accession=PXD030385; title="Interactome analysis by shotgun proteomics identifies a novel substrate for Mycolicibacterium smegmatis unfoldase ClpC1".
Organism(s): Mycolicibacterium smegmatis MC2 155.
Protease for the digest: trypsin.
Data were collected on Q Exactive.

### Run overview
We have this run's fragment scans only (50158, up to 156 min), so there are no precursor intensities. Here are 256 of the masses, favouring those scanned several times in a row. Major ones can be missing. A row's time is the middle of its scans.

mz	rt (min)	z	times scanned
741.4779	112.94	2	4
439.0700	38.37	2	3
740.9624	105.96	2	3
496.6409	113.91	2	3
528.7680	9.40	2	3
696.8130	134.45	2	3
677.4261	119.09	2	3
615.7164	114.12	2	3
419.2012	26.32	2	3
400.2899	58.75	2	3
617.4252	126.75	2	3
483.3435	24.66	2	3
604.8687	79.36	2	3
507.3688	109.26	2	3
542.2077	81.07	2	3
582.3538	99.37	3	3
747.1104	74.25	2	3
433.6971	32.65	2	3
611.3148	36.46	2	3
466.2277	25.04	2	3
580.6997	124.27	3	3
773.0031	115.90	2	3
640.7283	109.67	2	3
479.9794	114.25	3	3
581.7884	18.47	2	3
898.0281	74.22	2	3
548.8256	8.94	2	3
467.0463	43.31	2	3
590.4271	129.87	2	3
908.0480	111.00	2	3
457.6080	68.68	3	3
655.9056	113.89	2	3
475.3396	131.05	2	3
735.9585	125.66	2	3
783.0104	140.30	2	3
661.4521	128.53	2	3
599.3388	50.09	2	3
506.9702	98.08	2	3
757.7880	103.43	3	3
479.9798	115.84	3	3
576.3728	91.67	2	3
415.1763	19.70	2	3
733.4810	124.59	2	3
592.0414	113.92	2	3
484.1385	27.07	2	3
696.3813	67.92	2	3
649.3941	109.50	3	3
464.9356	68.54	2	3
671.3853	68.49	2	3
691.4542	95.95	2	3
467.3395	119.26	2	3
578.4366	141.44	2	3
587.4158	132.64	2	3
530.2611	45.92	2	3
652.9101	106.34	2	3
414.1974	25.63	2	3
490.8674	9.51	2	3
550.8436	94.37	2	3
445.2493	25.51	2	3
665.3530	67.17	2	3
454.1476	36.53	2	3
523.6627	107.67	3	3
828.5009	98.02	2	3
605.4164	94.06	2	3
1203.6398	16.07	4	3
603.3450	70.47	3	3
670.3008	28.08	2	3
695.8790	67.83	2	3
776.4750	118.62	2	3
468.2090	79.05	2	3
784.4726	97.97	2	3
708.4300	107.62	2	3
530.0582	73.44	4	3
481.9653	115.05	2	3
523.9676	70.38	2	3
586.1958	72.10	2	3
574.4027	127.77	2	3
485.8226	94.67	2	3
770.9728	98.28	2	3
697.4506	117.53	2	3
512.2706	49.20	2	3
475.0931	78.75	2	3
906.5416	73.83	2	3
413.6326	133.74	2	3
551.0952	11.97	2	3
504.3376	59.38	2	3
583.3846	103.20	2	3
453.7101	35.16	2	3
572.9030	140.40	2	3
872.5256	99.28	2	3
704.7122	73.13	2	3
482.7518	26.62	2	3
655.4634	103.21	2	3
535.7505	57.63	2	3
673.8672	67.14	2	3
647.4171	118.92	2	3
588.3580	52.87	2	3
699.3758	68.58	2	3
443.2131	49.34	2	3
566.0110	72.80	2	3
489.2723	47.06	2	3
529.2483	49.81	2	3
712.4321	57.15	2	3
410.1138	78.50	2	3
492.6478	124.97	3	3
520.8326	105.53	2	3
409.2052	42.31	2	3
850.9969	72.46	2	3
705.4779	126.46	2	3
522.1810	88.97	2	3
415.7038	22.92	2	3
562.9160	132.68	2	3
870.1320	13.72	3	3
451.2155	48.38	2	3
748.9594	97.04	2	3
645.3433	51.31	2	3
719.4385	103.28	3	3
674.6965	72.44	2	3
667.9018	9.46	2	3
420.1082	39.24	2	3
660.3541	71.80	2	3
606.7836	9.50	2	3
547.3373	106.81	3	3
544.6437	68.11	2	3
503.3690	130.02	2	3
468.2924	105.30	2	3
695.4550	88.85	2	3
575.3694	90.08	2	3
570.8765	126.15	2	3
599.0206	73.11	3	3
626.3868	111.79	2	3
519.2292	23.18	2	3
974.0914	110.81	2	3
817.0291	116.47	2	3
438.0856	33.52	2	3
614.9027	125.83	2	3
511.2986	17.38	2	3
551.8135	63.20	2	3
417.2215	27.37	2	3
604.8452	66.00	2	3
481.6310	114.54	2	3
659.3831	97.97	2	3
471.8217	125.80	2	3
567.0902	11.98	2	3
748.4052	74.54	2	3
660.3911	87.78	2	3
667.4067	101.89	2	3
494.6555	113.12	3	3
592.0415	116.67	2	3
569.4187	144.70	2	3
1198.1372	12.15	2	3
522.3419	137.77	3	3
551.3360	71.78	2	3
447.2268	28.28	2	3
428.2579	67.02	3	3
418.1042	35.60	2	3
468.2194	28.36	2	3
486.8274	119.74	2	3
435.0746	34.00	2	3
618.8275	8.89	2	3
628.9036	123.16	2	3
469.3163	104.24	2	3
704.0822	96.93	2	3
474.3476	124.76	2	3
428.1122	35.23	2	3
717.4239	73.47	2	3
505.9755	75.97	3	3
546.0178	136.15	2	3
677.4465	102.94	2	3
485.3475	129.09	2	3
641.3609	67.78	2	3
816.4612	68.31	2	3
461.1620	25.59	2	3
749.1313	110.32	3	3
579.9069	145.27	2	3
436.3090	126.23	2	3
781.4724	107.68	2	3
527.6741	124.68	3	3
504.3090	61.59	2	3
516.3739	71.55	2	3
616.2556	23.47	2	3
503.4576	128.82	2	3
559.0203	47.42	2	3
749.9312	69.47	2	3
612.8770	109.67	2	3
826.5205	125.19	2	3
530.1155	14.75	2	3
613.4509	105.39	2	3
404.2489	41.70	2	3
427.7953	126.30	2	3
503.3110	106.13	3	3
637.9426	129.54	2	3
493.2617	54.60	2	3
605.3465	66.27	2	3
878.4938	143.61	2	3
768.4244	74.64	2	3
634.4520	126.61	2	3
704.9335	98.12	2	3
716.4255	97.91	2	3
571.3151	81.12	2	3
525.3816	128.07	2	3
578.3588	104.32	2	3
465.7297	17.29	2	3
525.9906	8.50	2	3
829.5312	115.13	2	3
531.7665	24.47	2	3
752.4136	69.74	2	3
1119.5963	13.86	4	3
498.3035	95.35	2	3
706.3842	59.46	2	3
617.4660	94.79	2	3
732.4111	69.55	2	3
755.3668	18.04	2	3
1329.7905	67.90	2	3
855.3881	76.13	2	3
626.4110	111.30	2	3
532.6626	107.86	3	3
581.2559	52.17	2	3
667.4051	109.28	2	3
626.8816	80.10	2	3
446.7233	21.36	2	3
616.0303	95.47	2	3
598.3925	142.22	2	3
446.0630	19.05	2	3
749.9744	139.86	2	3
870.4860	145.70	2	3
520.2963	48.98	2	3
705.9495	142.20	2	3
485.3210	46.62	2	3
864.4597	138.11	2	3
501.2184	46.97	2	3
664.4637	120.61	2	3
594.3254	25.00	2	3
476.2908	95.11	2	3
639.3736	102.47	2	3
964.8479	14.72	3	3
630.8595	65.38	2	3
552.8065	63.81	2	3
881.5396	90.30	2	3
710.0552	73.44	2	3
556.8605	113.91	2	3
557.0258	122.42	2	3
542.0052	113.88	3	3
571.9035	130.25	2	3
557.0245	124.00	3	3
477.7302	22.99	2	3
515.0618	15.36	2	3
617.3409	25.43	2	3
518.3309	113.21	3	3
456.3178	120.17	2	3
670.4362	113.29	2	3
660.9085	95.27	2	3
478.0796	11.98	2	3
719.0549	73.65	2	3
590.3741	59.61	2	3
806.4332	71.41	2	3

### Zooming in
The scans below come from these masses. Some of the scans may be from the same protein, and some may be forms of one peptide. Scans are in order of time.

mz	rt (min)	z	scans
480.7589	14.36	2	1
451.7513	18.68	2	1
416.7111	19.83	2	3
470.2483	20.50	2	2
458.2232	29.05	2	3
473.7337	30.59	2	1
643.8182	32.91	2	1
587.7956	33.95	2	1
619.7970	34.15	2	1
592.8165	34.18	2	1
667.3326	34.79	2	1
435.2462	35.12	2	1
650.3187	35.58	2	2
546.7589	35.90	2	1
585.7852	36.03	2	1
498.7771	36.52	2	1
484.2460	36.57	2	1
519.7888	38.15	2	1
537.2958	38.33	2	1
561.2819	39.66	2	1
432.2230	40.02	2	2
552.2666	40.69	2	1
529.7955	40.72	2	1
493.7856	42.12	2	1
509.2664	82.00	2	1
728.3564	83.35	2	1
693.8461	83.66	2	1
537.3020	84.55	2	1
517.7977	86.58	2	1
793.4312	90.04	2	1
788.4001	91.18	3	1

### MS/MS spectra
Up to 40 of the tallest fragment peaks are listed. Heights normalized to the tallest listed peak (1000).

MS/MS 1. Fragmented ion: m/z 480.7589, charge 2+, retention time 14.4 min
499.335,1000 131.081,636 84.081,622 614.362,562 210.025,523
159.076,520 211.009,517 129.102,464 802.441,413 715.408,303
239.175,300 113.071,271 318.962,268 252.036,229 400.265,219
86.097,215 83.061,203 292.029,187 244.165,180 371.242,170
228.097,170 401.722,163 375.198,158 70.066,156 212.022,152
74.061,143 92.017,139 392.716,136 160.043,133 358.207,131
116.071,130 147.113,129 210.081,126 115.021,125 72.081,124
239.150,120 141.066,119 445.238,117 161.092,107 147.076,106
Fragment ions: 147.113 (y1+), 244.165 (y2+), 400.265 (y3+), 499.335 (y4+), 614.362 (y5+), 715.408 (y6+), 358.207 (y6++), 802.441 (y7+), 401.722 (y7++), 445.238 (y8++), 159.076 (b2+), 129.102 (y1-H2O+), 392.716 (y7-H2O++), 141.066 (b2-H2O+), 228.097 (b3-H2O+), 131.081 (a2+), 70.066 (immonium P), 72.081 (immonium V), 74.061 (immonium T), 84.081 (immonium K-NH3)
Match: ASSTDVRPK (99%)
From: Large ribosomal subunit protein bL33A (rpmG1, A0QS39)

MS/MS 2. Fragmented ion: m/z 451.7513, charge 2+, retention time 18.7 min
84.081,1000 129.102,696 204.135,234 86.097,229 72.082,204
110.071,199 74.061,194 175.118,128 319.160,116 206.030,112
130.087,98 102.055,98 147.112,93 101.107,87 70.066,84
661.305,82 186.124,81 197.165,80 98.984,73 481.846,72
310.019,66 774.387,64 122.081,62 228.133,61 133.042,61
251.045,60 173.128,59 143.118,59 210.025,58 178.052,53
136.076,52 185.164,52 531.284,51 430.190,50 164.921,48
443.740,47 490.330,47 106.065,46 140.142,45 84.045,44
Fragment ions: 147.112 (y1+), 204.135 (y2+), 319.160 (y3+), 661.305 (y6+), 774.387 (y7+), 129.102 (y1-H2O+), 130.087 (y1-NH3+), 186.124 (y2-H2O+), 430.190 (y4-H2O+), 101.107 (a1+), 72.082 (immonium V), 84.045 (immonium E-H2O), 84.081 (immonium K-NH3), 86.097 (immonium L/I), 102.055 (immonium E)
Match: KLNVEN[Deamidated]GK (98%)
From: Electron transfer flavoprotein subunit beta (etfB, I7G6A9)

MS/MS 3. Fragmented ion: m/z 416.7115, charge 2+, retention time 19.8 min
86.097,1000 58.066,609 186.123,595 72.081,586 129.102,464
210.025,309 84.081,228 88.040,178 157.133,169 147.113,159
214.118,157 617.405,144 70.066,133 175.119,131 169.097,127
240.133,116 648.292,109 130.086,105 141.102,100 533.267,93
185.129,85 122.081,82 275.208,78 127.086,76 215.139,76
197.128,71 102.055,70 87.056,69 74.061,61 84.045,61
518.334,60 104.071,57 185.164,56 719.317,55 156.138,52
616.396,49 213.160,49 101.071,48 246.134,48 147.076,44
Fragment ions: 175.119 (y1+), 533.267 (y5+), 648.292 (y6+), 185.129 (b2+), 157.133 (a2+), 74.061 (immonium T), 84.045 (immonium E-H2O), 86.097 (immonium L/I), 88.040 (immonium D), 102.055 (immonium E)
Match: LADGTAER (85%) or another sequence or form (15%)
From: Serine hydroxymethyltransferase (glyA, A0R2V7)

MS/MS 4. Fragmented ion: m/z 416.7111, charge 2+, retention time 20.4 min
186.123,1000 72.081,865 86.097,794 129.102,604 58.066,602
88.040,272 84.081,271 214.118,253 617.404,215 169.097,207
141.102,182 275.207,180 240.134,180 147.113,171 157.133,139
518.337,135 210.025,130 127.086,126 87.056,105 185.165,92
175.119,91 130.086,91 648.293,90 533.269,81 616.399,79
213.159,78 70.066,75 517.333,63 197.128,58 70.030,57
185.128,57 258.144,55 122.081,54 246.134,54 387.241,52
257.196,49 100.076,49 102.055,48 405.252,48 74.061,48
Same precursor as scan 3. Recurring here: scan 3's b2+, y1+, y5+ and y6+.
Fragment ions: 175.119 (y1+), 533.269 (y5+), 648.293 (y6+), 185.128 (b2+), 157.133 (a2+), 74.061 (immonium T), 86.097 (immonium L/I), 88.040 (immonium D), 102.055 (immonium E)
Match: LADGTAER (90%)
From: Serine hydroxymethyltransferase (glyA, A0R2V7)

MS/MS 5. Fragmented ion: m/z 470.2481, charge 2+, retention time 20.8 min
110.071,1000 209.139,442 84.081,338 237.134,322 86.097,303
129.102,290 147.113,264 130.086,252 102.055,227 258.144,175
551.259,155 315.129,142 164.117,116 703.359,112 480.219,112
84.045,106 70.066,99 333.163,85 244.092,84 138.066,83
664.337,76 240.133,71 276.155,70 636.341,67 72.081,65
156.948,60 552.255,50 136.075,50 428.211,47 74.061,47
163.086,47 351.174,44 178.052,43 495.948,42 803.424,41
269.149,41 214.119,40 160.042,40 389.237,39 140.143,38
Fragment ions: 147.113 (y1+), 276.155 (y2+), 389.237 (y3+), 703.359 (y6+), 237.134 (b2+), 351.174 (b3+), 480.219 (b4+), 551.259 (b5+), 664.337 (b6+), 129.102 (y1-H2O+), 130.086 (y1-NH3+), 258.144 (y2-H2O+), 333.163 (b3-H2O+), 209.139 (a2+), 636.341 (a6+), 214.119 (int. VN), 244.092 (int. NE), 315.129 (int. NEA), 428.211 (int. NEAL), 72.081 (immonium V), 84.045 (immonium E-H2O), 84.081 (immonium K-NH3), 86.097 (immonium L/I), 102.055 (immonium E), 110.071 (immonium H)
Match: HVNEALEK (99%)
From: Aldehyde dehydrogenase (MSMEG_0889, A0QQV4)

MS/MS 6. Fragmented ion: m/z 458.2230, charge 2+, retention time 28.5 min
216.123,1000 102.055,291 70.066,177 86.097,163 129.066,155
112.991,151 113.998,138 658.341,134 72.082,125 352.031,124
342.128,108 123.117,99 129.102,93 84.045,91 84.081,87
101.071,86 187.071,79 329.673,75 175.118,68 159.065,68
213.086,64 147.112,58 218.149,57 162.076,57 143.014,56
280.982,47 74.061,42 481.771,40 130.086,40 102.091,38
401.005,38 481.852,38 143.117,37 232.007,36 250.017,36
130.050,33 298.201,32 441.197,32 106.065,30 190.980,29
Fragment ions: 147.112 (y1+), 218.149 (y2+), 658.341 (y6+), 329.673 (y6++), 129.066 (b2+), 129.102 (y1-H2O+), 130.086 (y1-NH3+), 101.071 (a2+), 342.128 (int. EPD), 441.197 (int. PDEV), 70.066 (immonium P), 72.082 (immonium V), 84.045 (immonium E-H2O), 84.081 (immonium K-NH3), 102.055 (immonium E)
Match: AGEPDEVAK (75%) or another sequence or form (25%)
From: 3-oxoacyl-acyl-carrier protein reductase fabG2 (fabG2, I7G7I4), if the peptide is right

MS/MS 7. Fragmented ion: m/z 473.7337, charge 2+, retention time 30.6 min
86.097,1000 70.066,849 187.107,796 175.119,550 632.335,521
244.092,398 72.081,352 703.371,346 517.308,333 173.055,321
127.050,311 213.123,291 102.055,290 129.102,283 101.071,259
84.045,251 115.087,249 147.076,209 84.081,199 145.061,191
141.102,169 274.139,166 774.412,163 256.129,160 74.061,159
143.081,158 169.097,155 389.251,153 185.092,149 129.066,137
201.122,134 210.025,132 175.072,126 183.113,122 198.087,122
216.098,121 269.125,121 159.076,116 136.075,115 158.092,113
Fragment ions: 175.119 (y1+), 389.251 (y3+), 517.308 (y4+), 632.335 (y5+), 703.371 (y6+), 774.412 (y7+), 173.055 (b2+), 244.092 (b3+), 158.092 (y1-NH3+), 145.061 (a2+), 216.098 (a3+), 74.061 (immonium T), 84.045 (immonium Q-NH3), 86.097 (immonium L/I), 101.071 (immonium Q)
Match: GDAADQTIR (95%)
From: 3-methyl-2-oxobutanoate hydroxymethyltransferase (panB, A0R087)

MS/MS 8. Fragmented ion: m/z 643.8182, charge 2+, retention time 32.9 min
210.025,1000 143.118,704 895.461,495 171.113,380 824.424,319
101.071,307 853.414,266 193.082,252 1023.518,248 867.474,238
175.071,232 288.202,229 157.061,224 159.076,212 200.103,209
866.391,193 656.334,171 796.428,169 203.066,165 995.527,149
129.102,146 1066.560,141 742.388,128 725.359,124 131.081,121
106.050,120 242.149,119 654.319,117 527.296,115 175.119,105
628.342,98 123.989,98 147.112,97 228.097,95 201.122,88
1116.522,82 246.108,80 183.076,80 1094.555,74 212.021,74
Fragment ions: 106.050 (y1+), 193.082 (y2+), 1116.522 (y11+), 171.113 (b2+), 242.149 (b3+), 527.296 (b5+), 656.334 (b6+), 824.424 (b8+), 895.461 (b9+), 1023.518 (b10+), 1094.555 (b11+), 175.071 (y2-H2O+), 246.108 (y3-H2O+), 143.118 (a2+), 628.342 (a6+), 796.428 (a8+), 995.527 (a10+), 1066.560 (a11+), 131.081 (int. AS-CO), 159.076 (int. AS), 200.103 (int. AQ), 101.071 (immonium Q)
Match: AVAEREPAAQASS (99%)
From: Chorismate synthase (aroC, A0QWQ9)

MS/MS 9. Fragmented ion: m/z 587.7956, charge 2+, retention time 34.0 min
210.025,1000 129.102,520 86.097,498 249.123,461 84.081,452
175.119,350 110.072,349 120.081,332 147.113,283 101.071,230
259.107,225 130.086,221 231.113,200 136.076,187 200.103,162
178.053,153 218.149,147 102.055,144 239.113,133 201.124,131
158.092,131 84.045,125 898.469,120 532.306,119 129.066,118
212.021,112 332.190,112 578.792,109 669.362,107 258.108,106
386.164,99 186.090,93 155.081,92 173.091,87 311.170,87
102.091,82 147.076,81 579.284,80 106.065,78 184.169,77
Fragment ions: 147.113 (y1+), 218.149 (y2+), 332.190 (y3+), 532.306 (y5+), 669.362 (y6+), 898.469 (y9+), 129.102 (y1-H2O+), 130.086 (y1-NH3+), 201.124 (y2-NH3+), 259.107 (b2-H2O+), 102.055 (a1+), 249.123 (a2+), 578.792 (p-H2O++), 579.284 (p-NH3++), 84.045 (immonium E-H2O), 84.081 (immonium K-NH3), 110.072 (immonium H), 120.081 (immonium F)
Match: EFGATHTVNAK (99%)
From: Zinc-dependent alcohol dehydrogenase AdhE2 (adhE2, I7GBX4)

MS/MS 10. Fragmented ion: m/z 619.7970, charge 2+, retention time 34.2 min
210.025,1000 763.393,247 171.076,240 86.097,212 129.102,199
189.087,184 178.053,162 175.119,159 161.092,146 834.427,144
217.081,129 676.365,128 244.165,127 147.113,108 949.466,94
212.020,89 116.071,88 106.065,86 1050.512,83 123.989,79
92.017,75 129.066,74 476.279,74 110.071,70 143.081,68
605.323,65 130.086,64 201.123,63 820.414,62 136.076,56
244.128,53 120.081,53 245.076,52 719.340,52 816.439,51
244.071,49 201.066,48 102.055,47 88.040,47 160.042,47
Fragment ions: 175.119 (y1+), 476.279 (y4+), 605.323 (y5+), 676.365 (y6+), 763.393 (y7+), 834.427 (y8+), 949.466 (y9+), 1050.512 (y10+), 189.087 (b2+), 171.076 (b2-H2O+), 161.092 (a2+), 88.040 (immonium D), 102.055 (immonium E)
Match: TSTDASAETVTR (99%)
From: Enoyl-CoA hydratase PaaB (MSMEG_5185, A0R2P3)

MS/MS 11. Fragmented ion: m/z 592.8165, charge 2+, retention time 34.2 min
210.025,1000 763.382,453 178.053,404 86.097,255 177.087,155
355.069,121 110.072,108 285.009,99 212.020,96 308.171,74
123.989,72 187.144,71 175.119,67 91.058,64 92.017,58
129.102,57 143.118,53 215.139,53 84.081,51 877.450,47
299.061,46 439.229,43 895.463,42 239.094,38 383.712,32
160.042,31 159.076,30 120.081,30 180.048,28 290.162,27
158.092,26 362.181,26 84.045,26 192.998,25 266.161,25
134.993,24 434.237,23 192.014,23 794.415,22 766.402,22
Fragment ions: 177.087 (y2+), 439.229 (y9++), 308.171 (b3+), 794.415 (b8+), 895.463 (b9+), 159.076 (y2-H2O+), 290.162 (b3-H2O+), 143.118 (a2+), 84.081 (immonium K-NH3), 86.097 (immonium L/I), 110.072 (immonium H)
Match: AVHKGDSVTITG (80%) or another sequence or form (20%)
From: DNA-binding protein HupB (hup, Q9ZHC5), if the peptide is right

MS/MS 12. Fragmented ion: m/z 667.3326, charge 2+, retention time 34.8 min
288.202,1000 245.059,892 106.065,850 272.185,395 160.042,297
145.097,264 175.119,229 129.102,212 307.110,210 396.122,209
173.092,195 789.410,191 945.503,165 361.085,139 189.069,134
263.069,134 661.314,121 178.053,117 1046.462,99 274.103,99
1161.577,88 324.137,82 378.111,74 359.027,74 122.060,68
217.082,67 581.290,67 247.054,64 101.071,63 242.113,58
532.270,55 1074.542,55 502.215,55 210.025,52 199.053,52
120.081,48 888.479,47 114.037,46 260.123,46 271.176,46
Fragment ions: 175.119 (y1+), 288.202 (y2+), 532.270 (y4+), 661.314 (y5+), 789.410 (y6+), 888.479 (y7+), 945.503 (y8+), 1074.542 (y9+), 1161.577 (y10+), 581.290 (y10++), 173.092 (b2+), 260.123 (b3+), 1046.462 (b10+), 271.176 (y2-NH3+), 242.113 (b3-H2O+), 145.097 (a2+), 274.103 (int. SEG), 502.215 (int. KEED)
Match: TASEGVKEEDIR (99%)
From: Ribonuclease E (rne, A0R152)

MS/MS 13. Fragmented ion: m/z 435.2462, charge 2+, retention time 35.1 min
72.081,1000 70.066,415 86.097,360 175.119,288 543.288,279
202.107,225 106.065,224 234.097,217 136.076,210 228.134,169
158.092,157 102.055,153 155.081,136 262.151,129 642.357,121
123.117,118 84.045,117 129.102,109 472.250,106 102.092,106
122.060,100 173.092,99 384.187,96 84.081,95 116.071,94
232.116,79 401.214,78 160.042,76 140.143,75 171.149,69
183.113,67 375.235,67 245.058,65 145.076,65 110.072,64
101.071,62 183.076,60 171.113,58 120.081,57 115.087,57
Fragment ions: 175.119 (y1+), 401.214 (y3+), 472.250 (y4+), 543.288 (y5+), 642.357 (y6+), 228.134 (b3+), 158.092 (y1-NH3+), 384.187 (y3-NH3+), 101.071 (a2+), 171.113 (int. VA), 70.066 (immonium P), 72.081 (immonium V), 84.045 (immonium E-H2O), 102.055 (immonium E)
Match: AGVVAAPER (99%)
From: Histidine kinase/HSP90-like ATPase domain-containing protein (MSMEI_5969, I7GA44)

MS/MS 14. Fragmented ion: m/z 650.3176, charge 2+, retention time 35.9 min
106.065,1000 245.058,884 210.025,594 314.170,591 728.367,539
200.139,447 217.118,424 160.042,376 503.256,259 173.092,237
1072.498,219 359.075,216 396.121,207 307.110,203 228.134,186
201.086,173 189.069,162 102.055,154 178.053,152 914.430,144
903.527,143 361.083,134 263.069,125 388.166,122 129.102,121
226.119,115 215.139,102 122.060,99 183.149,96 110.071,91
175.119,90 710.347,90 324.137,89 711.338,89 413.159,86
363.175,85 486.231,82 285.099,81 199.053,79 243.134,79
Fragment ions: 175.119 (y1+), 503.256 (y5+), 728.367 (y7+), 914.430 (y9+), 1072.498 (y11+), 228.134 (b2+), 486.231 (y5-NH3+), 711.338 (y7-NH3+), 200.139 (a2+), 102.055 (immonium E)
Match: NLGTGEPQPSGSR (90%)
From: X-Pro dipeptidyl-peptidase-like protein (MSMEI_2581, I7G909)

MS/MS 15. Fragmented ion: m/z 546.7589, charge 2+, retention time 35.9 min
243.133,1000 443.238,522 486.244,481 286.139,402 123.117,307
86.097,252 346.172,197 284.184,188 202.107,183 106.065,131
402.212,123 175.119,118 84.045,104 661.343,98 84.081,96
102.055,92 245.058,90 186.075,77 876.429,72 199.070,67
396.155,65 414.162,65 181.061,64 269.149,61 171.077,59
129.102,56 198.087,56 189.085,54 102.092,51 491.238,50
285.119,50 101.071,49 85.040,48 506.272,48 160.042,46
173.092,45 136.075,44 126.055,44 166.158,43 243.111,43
Fragment ions: 175.119 (y1+), 491.238 (y4+), 661.343 (y6+), 876.429 (y9+), 199.070 (b2-H2O+), 414.162 (b5-H2O+), 102.055 (a1+), 189.085 (a2+), 84.045 (immonium E-H2O), 86.097 (immonium L/I), 101.071 (immonium Q)
Match: ESGGTIGGQMR (90%)
From: Valine--tRNA ligase (valS, I7G5N8)

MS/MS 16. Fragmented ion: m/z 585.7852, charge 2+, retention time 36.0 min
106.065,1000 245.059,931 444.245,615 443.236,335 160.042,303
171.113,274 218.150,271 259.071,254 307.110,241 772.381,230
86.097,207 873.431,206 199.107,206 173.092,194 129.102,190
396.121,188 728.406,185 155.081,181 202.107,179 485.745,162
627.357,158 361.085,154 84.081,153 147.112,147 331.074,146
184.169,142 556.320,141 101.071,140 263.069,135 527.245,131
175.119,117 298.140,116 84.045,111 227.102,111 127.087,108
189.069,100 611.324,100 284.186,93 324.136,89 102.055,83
Fragment ions: 147.112 (y1+), 218.150 (y2+), 444.245 (y4+), 772.381 (y8+), 873.431 (y9+), 485.745 (y10++), 298.140 (b3+), 129.102 (y1-H2O+), 102.055 (a1+), 173.092 (a2+), 527.245 (int. PTGGVD), 84.045 (immonium E-H2O), 84.081 (immonium K-NH3)
Match: EAPTGGVDPEAK (99%)
From: Uncharacterized protein MSMEG_2731/MSMEI_2664 (MSMEG_2731, A0QVX6)

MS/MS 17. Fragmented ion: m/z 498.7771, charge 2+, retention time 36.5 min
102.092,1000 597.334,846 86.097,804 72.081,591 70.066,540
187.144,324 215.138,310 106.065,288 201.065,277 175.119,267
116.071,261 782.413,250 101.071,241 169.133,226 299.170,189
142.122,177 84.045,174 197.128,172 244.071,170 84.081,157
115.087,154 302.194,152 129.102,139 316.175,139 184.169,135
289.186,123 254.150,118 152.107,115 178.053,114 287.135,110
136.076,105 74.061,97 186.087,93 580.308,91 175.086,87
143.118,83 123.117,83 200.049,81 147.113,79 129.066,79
Fragment ions: 175.119 (y1+), 597.334 (y5+), 299.170 (y5++), 782.413 (y7+), 215.138 (b2+), 287.135 (y2-NH3+), 580.308 (y5-NH3+), 197.128 (b2-H2O+), 254.150 (b3-H2O+), 187.144 (a2+), 186.087 (int. GQ), 70.066 (immonium P), 72.081 (immonium V), 74.061 (immonium T), 84.045 (immonium E-H2O), 86.097 (immonium L/I), 101.071 (immonium Q)
Match: LTGQPPVER (90%)
From: Acyl-CoA synthase (MSMEG_5114, A0R2H4)

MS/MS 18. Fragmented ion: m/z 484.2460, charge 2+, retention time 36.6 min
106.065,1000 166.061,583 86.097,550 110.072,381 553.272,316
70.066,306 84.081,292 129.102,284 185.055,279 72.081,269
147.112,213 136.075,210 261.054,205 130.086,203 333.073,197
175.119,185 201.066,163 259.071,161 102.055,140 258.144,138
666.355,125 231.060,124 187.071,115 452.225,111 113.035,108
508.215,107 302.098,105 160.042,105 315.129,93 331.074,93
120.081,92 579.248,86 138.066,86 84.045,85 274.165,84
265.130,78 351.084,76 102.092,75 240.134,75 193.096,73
Against scan 5, this peptide measures about 28.00 Da heavier. Recurring here: scan 5's y1+. Shifted by that mass: that scan's b2+ to 265.130, b4+ to 508.215, b5+ to 579.248.
Fragment ions: 147.112 (y1+), 166.061 (b1+), 265.130 (b2+), 508.215 (b4+), 579.248 (b5+), 129.102 (y1-H2O+), 130.086 (y1-NH3+), 258.144 (y2-H2O+), 138.066 (a1+), 315.129 (int. NEA), 72.081 (immonium V), 84.045 (immonium E-H2O), 84.081 (immonium K-NH3), 86.097 (immonium L/I), 102.055 (immonium E), 110.072 (immonium H)
Match: [Formyl]-HVNEALEK (90%)
From: Aldehyde dehydrogenase (MSMEG_0889, A0QQV4)

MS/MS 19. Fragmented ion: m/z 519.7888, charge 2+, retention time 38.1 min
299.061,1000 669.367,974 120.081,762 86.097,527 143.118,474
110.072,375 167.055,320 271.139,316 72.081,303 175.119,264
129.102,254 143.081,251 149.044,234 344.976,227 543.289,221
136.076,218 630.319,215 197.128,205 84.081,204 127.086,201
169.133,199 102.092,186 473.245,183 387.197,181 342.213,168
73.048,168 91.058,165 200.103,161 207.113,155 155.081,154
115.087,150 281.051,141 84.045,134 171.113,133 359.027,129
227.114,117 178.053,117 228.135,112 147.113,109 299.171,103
Fragment ions: 175.119 (y1+), 473.245 (y5+), 669.367 (y7+), 143.081 (b2+), 271.139 (b4+), 115.087 (a2+), 200.103 (int. AAG), 228.135 (int. AGV), 299.171 (int. AAGV), 72.081 (immonium V)
Match: AAAGVPVGPSGR (90%)
From: X-Pro dipeptidyl-peptidase-like protein (MSMEI_2581, I7G909)

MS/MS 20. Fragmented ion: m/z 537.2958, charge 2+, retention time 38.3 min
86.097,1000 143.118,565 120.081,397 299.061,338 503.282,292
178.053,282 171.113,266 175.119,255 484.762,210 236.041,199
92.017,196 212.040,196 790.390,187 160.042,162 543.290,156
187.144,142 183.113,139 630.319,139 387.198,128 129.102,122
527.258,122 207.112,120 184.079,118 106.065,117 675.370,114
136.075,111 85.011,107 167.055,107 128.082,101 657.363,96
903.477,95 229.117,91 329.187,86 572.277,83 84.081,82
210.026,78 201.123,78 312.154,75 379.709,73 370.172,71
Fragment ions: 503.282 (y5+), 675.370 (y7+), 790.390 (y8+), 903.477 (y9+), 171.113 (b2+), 129.102 (y1-H2O+), 657.363 (y7-H2O+), 143.118 (a2+), 84.081 (immonium K-NH3), 86.097 (immonium L/I)
Match: AVIDATPTGTK (85%) or another sequence or form (15%)
From: Histidine kinase/HSP90-like ATPase domain-containing protein (MSMEI_5969, I7GA44)

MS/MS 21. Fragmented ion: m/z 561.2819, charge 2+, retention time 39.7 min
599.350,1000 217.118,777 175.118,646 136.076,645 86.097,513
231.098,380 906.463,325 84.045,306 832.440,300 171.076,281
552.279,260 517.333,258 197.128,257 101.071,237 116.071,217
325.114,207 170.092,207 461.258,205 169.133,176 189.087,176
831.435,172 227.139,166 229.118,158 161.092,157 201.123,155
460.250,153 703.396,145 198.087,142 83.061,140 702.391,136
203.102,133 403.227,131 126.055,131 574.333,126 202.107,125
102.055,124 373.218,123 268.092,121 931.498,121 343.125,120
Fragment ions: 175.118 (y1+), 403.227 (y3+), 599.350 (y5+), 906.463 (y8+), 198.087 (b2-H2O+), 343.125 (b4-NH3+), 101.071 (a1+), 552.279 (p-H2O++), 84.045 (immonium E-H2O), 102.055 (immonium E), 136.076 (immonium Y)
Match: QSSGYPVVER (90%)
From: Sulfurtransferase (MSMEG_1809, A0QTE3)

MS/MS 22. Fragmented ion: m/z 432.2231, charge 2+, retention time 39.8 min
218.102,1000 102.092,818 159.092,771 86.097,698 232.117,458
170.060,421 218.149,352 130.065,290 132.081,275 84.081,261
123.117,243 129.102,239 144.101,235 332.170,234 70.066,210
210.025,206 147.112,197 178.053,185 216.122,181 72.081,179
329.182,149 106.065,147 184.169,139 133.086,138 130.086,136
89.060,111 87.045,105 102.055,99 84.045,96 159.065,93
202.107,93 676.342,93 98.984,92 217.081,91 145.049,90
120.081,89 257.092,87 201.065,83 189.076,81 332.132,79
Fragment ions: 147.112 (y1+), 218.149 (y2+), 676.342 (y6+), 129.102 (y1-H2O+), 130.086 (y1-NH3+), 329.182 (y3-H2O+), 84.045 (immonium E-H2O), 84.081 (immonium K-NH3), 86.097 (immonium L/I), 102.055 (immonium E), 159.092 (immonium W)
Match: WSEIEAK isolated at M+1 (70%) or another sequence or form (30%)
From: Ribonuclease E (rne, A0R152), if the peptide is right

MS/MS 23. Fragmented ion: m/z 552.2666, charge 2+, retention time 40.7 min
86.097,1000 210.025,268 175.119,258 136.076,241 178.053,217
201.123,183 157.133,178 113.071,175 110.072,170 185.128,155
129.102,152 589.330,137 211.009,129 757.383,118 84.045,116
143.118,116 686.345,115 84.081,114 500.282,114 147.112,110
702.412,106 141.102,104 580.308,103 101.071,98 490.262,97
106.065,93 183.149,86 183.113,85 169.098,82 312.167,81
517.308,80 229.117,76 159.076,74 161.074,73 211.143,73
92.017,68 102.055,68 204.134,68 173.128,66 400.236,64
Fragment ions: 175.119 (y1+), 229.117 (b2+), 201.123 (a2+), 84.045 (immonium E-H2O), 86.097 (immonium L/I), 102.055 (immonium E)
Match: IDLSDNEAAR (60%) or another sequence or form (40%)
From: Uncharacterized protein MSMEG_2731/MSMEI_2664 (MSMEG_2731, A0QVX6), if the peptide is right

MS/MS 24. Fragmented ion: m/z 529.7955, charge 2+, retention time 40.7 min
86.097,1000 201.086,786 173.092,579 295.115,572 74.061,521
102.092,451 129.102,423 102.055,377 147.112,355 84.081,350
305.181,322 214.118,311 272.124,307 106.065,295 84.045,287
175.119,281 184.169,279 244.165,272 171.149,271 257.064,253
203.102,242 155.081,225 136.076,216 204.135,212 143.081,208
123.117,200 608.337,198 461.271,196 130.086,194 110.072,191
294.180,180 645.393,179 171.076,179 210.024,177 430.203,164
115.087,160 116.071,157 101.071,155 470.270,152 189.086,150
Fragment ions: 147.112 (y1+), 204.135 (y2+), 305.181 (y3+), 461.271 (y5+), 645.393 (y7+), 201.086 (b2+), 272.124 (b3+), 129.102 (y1-H2O+), 130.086 (y1-NH3+), 173.092 (a2+), 214.118 (int. AAA), 74.061 (immonium T), 84.045 (immonium E-H2O), 84.081 (immonium K-NH3), 86.097 (immonium L/I), 102.055 (immonium E)
Match: AEAAAALGVTGK (99%)
From: Transcriptional regulator-like protein (MSMEI_3798, I7GAS5)

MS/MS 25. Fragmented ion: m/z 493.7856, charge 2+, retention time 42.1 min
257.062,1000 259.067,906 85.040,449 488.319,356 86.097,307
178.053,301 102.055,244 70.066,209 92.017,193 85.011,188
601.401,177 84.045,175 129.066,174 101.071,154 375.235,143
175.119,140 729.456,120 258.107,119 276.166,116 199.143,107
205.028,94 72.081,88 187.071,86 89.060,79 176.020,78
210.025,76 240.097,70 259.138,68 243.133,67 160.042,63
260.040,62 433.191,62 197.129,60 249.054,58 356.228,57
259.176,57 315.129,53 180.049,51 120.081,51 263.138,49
Fragment ions: 175.119 (y1+), 276.166 (y2+), 375.235 (y3+), 488.319 (y4+), 601.401 (y5+), 729.456 (y6+), 129.066 (b2+), 258.107 (b3+), 259.138 (y2-NH3+), 356.228 (y6-H2O++), 240.097 (b3-H2O+), 101.071 (a2+), 315.129 (int. GEQ), 72.081 (immonium V), 84.045 (immonium E-H2O), 86.097 (immonium L/I), 102.055 (immonium E)
Match: AGEQILVTR (99%)
From: Aldehyde dehydrogenase, thermostable (MSMEG_6687, A0R6V7)

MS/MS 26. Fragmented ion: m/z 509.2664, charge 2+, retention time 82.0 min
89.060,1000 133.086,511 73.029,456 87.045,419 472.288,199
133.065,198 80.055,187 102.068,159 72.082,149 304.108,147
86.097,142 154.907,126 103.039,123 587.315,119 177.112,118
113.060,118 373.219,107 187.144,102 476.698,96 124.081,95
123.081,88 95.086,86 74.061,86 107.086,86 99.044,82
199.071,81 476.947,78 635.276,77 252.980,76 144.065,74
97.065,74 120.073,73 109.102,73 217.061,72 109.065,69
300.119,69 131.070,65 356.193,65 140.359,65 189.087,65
Fragment ions: 373.219 (y3+), 472.288 (y4+), 587.315 (y5+), 356.193 (y3-NH3+), 199.071 (b2-H2O+), 300.119 (b3-H2O+), 189.087 (a2+), 72.082 (immonium V), 74.061 (immonium T), 86.097 (immonium L/I)
Match: DTTLDVPTR (75%) or another sequence or form (25%)
From: Sulfurtransferase (MSMEG_1809, A0QTE3), if the peptide is right

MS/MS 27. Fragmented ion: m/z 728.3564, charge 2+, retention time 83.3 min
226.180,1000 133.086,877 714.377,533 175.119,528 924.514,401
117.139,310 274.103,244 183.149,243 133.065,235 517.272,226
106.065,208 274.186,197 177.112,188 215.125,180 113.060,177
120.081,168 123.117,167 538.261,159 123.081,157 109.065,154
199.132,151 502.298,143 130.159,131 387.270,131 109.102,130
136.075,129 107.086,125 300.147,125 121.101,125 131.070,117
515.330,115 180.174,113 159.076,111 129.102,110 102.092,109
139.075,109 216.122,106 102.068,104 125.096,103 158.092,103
Fragment ions: 175.119 (y1+), 387.270 (y3+), 502.298 (y4+), 714.377 (y6+), 924.514 (y8+), 158.092 (y1-NH3+), 274.103 (int. TGD), 120.081 (immonium F)
Match: [Gln->pyro-Glu]-QFTGDPLPDDVLR (90%)
From: Nitroreductase (MSMEI_5022, I7GDL6)

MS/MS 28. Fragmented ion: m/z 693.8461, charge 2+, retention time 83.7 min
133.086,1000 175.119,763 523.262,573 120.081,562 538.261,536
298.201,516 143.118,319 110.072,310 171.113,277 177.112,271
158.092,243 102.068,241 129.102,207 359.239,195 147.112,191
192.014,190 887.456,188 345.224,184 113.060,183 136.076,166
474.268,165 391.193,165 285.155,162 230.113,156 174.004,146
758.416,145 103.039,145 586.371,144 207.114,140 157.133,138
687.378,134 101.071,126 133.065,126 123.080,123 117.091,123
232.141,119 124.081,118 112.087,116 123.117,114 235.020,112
Fragment ions: 175.119 (y1+), 232.141 (y2+), 687.378 (y7+), 758.416 (y8+), 887.456 (y9+), 171.113 (b2+), 158.092 (y1-NH3+), 143.118 (a2+), 112.087 (immonium R-NH3)
Match: AVDDVEAGGLVEGR (90%)
From: Alpha/beta hydrolase family protein (MSMEI_1530, I7FGM4)

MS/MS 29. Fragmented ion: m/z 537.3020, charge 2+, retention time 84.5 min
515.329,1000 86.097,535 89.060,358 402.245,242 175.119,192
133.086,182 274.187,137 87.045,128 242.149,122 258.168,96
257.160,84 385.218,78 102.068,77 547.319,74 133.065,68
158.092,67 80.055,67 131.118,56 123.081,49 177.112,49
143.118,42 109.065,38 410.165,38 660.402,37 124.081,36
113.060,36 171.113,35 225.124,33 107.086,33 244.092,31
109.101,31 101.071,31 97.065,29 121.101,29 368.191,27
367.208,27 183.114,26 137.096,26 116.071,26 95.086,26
Fragment ions: 175.119 (y1+), 547.319 (y5+), 660.402 (y6+), 171.113 (b2+), 158.092 (y1-NH3+), 143.118 (a2+), 86.097 (immonium L/I), 101.071 (immonium Q)
Match: VADQIATLSR (90%)
From: 3-methyl-2-oxobutanoate hydroxymethyltransferase (panB, A0R087)

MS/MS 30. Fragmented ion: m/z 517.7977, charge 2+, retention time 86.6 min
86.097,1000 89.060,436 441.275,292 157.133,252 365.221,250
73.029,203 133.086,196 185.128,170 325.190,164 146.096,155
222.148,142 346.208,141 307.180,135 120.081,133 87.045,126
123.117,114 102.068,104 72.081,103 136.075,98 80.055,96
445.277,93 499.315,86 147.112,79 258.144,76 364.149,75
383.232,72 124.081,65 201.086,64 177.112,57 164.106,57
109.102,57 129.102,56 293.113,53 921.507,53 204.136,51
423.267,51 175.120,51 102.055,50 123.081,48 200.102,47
Fragment ions: 147.112 (y1+), 346.208 (y3+), 445.277 (y4+), 921.507 (y8+), 185.128 (b2+), 129.102 (y1-H2O+), 258.144 (y2-NH3+), 157.133 (a2+), 364.149 (int. AEY), 72.081 (immonium V), 86.097 (immonium L/I), 102.055 (immonium E), 136.075 (immonium Y)
Match: IAEYLVAQK (98%)
From: Electron transfer flavoprotein subunit beta (etfB, I7G6A9)

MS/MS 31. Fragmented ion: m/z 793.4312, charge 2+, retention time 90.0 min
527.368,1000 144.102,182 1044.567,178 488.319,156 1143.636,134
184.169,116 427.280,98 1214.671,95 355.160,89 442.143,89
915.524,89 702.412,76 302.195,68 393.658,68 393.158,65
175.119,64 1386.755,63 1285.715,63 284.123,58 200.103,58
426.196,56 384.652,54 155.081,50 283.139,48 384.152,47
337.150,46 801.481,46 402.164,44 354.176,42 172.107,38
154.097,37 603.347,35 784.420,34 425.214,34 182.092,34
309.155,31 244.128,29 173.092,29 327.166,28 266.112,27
Fragment ions: 175.119 (y1+), 488.319 (y4+), 603.347 (y5+), 702.412 (y6+), 801.481 (y7+), 915.524 (y8+), 1044.567 (y9+), 1143.636 (y10+), 1214.671 (y11+), 1285.715 (y12+), 1386.755 (y13+), 200.103 (b2+), 182.092 (b2-H2O+), 283.139 (b3-H2O+), 284.123 (b3-NH3+), 354.176 (b4-H2O+), 355.160 (b4-NH3+), 425.214 (b5-H2O+), 426.196 (b5-NH3+), 172.107 (a2+), 784.420 (p-H2O++), 155.081 (int. AT-H2O), 173.092 (int. AT), 244.128 (int. ATA)
Match: QATAAVENVVDTIVR (99%)
From: DNA-binding protein HupB (hup, Q9ZHC5)

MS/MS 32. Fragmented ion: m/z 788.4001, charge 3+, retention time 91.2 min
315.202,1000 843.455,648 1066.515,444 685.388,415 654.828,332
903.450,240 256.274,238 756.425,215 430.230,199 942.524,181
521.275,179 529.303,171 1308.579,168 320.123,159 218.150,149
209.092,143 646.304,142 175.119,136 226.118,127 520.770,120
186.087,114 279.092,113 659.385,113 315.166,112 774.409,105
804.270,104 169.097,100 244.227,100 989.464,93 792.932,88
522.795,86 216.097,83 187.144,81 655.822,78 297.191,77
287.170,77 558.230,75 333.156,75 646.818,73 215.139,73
Fragment ions: 218.150 (y2+), 315.202 (y3+), 430.230 (y4+), 529.303 (y5+), 685.388 (y7+), 756.425 (y8+), 843.455 (y9+), 942.524 (y10+), 186.087 (b2+), 989.464 (b10+), 1308.579 (b13+), 297.191 (y3-H2O+), 558.230 (b6-NH3+), 169.097 (int. PA), 187.144 (int. TL-CO), 215.139 (int. TL), 216.097 (int. SAG), 315.166 (int. VSAG), 320.123 (int. FGD), 333.156 (int. QGF)
Match: GQGFNAATLEFGDLVSAGVVDPAK (99%)
From: Chaperonin GroEL 1 (groEL1, A0QSS4)

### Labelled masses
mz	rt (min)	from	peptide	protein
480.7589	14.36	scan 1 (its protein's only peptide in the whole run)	ASSTDVRPK	rpmG1 (rests on one peptide)
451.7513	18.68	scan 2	KLNVEN[Deamidated]GK	etfB
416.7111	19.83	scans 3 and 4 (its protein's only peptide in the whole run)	LADGTAER	glyA (rests on one peptide)
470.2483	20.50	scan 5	HVNEALEK	Aldehyde dehydrogenase (A0QQV4)
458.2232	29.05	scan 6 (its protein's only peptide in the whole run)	AGEPDEVAK (uncertain)	fabG2, if the peptide is right (rests on one peptide)
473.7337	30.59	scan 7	GDAADQTIR	panB
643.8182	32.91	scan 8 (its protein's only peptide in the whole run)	AVAEREPAAQASS	aroC (rests on one peptide)
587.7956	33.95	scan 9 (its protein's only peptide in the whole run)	EFGATHTVNAK	adhE2 (rests on one peptide)
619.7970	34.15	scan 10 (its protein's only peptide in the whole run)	TSTDASAETVTR	Enoyl-CoA hydratase PaaB (A0R2P3) (rests on one peptide)
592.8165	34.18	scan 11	AVHKGDSVTITG (uncertain)	hup, if the peptide is right
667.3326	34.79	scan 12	TASEGVKEEDIR	rne
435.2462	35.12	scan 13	AGVVAAPER	Histidine kinase/HSP90-like ATPase domain-containing protein (I7GA44)
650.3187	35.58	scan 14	NLGTGEPQPSGSR	X-Pro dipeptidyl-peptidase-like protein (I7G909)
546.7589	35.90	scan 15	ESGGTIGGQMR	valS
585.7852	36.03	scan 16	EAPTGGVDPEAK	MSMEG_2731
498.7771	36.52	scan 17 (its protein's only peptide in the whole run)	LTGQPPVER	Acyl-CoA synthase (A0R2H4) (rests on one peptide)
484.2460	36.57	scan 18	[Formyl]-HVNEALEK	Aldehyde dehydrogenase (A0QQV4)
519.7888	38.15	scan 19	AAAGVPVGPSGR	X-Pro dipeptidyl-peptidase-like protein (I7G909)
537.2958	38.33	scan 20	AVIDATPTGTK	Histidine kinase/HSP90-like ATPase domain-containing protein (I7GA44)
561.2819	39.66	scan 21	QSSGYPVVER	Sulfurtransferase (A0QTE3)
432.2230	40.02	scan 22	WSEIEAK isolated at M+1 (uncertain)	rne, if the peptide is right
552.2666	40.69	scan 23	IDLSDNEAAR (uncertain)	MSMEG_2731, if the peptide is right
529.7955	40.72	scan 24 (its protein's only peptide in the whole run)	AEAAAALGVTGK	Transcriptional regulator-like protein (I7GAS5) (rests on one peptide)
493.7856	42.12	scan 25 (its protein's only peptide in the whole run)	AGEQILVTR	Aldehyde dehydrogenase, thermostable (A0R6V7) (rests on one peptide)
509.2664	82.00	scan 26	DTTLDVPTR (uncertain)	Sulfurtransferase (A0QTE3), if the peptide is right
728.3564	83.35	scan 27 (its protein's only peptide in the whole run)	[Gln->pyro-Glu]-QFTGDPLPDDVLR	Nitroreductase (I7GDL6) (rests on one peptide)
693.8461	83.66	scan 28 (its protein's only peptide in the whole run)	AVDDVEAGGLVEGR	Alpha/beta hydrolase family protein (I7FGM4) (rests on one peptide)
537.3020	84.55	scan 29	VADQIATLSR	panB
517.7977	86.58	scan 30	IAEYLVAQK	etfB
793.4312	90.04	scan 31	QATAAVENVVDTIVR	hup
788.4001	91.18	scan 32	GQGFNAATLEFGDLVSAGVVDPAK	groEL1

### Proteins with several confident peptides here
- Scans 2 and 30: 2 peptides of Electron transfer flavoprotein subunit beta (etfB, I7G6A9). These scans cover residues 150-157 and 253-261 of its 263 residues.
- Scans 7 and 29: 2 peptides of 3-methyl-2-oxobutanoate hydroxymethyltransferase (panB, A0R087). These scans cover residues 144-153 and 181-189 of its 287 residues.
- Scans 13 and 20: 2 peptides of Histidine kinase/HSP90-like ATPase domain-containing protein (MSMEI_5969, I7GA44). These scans cover residues 13-21 and 121-131 of its 148 residues.
- Scans 14 and 19: 2 peptides of X-Pro dipeptidyl-peptidase-like protein (MSMEI_2581, I7G909). These scans cover residues 208-219 and 513-525 of its 557 residues.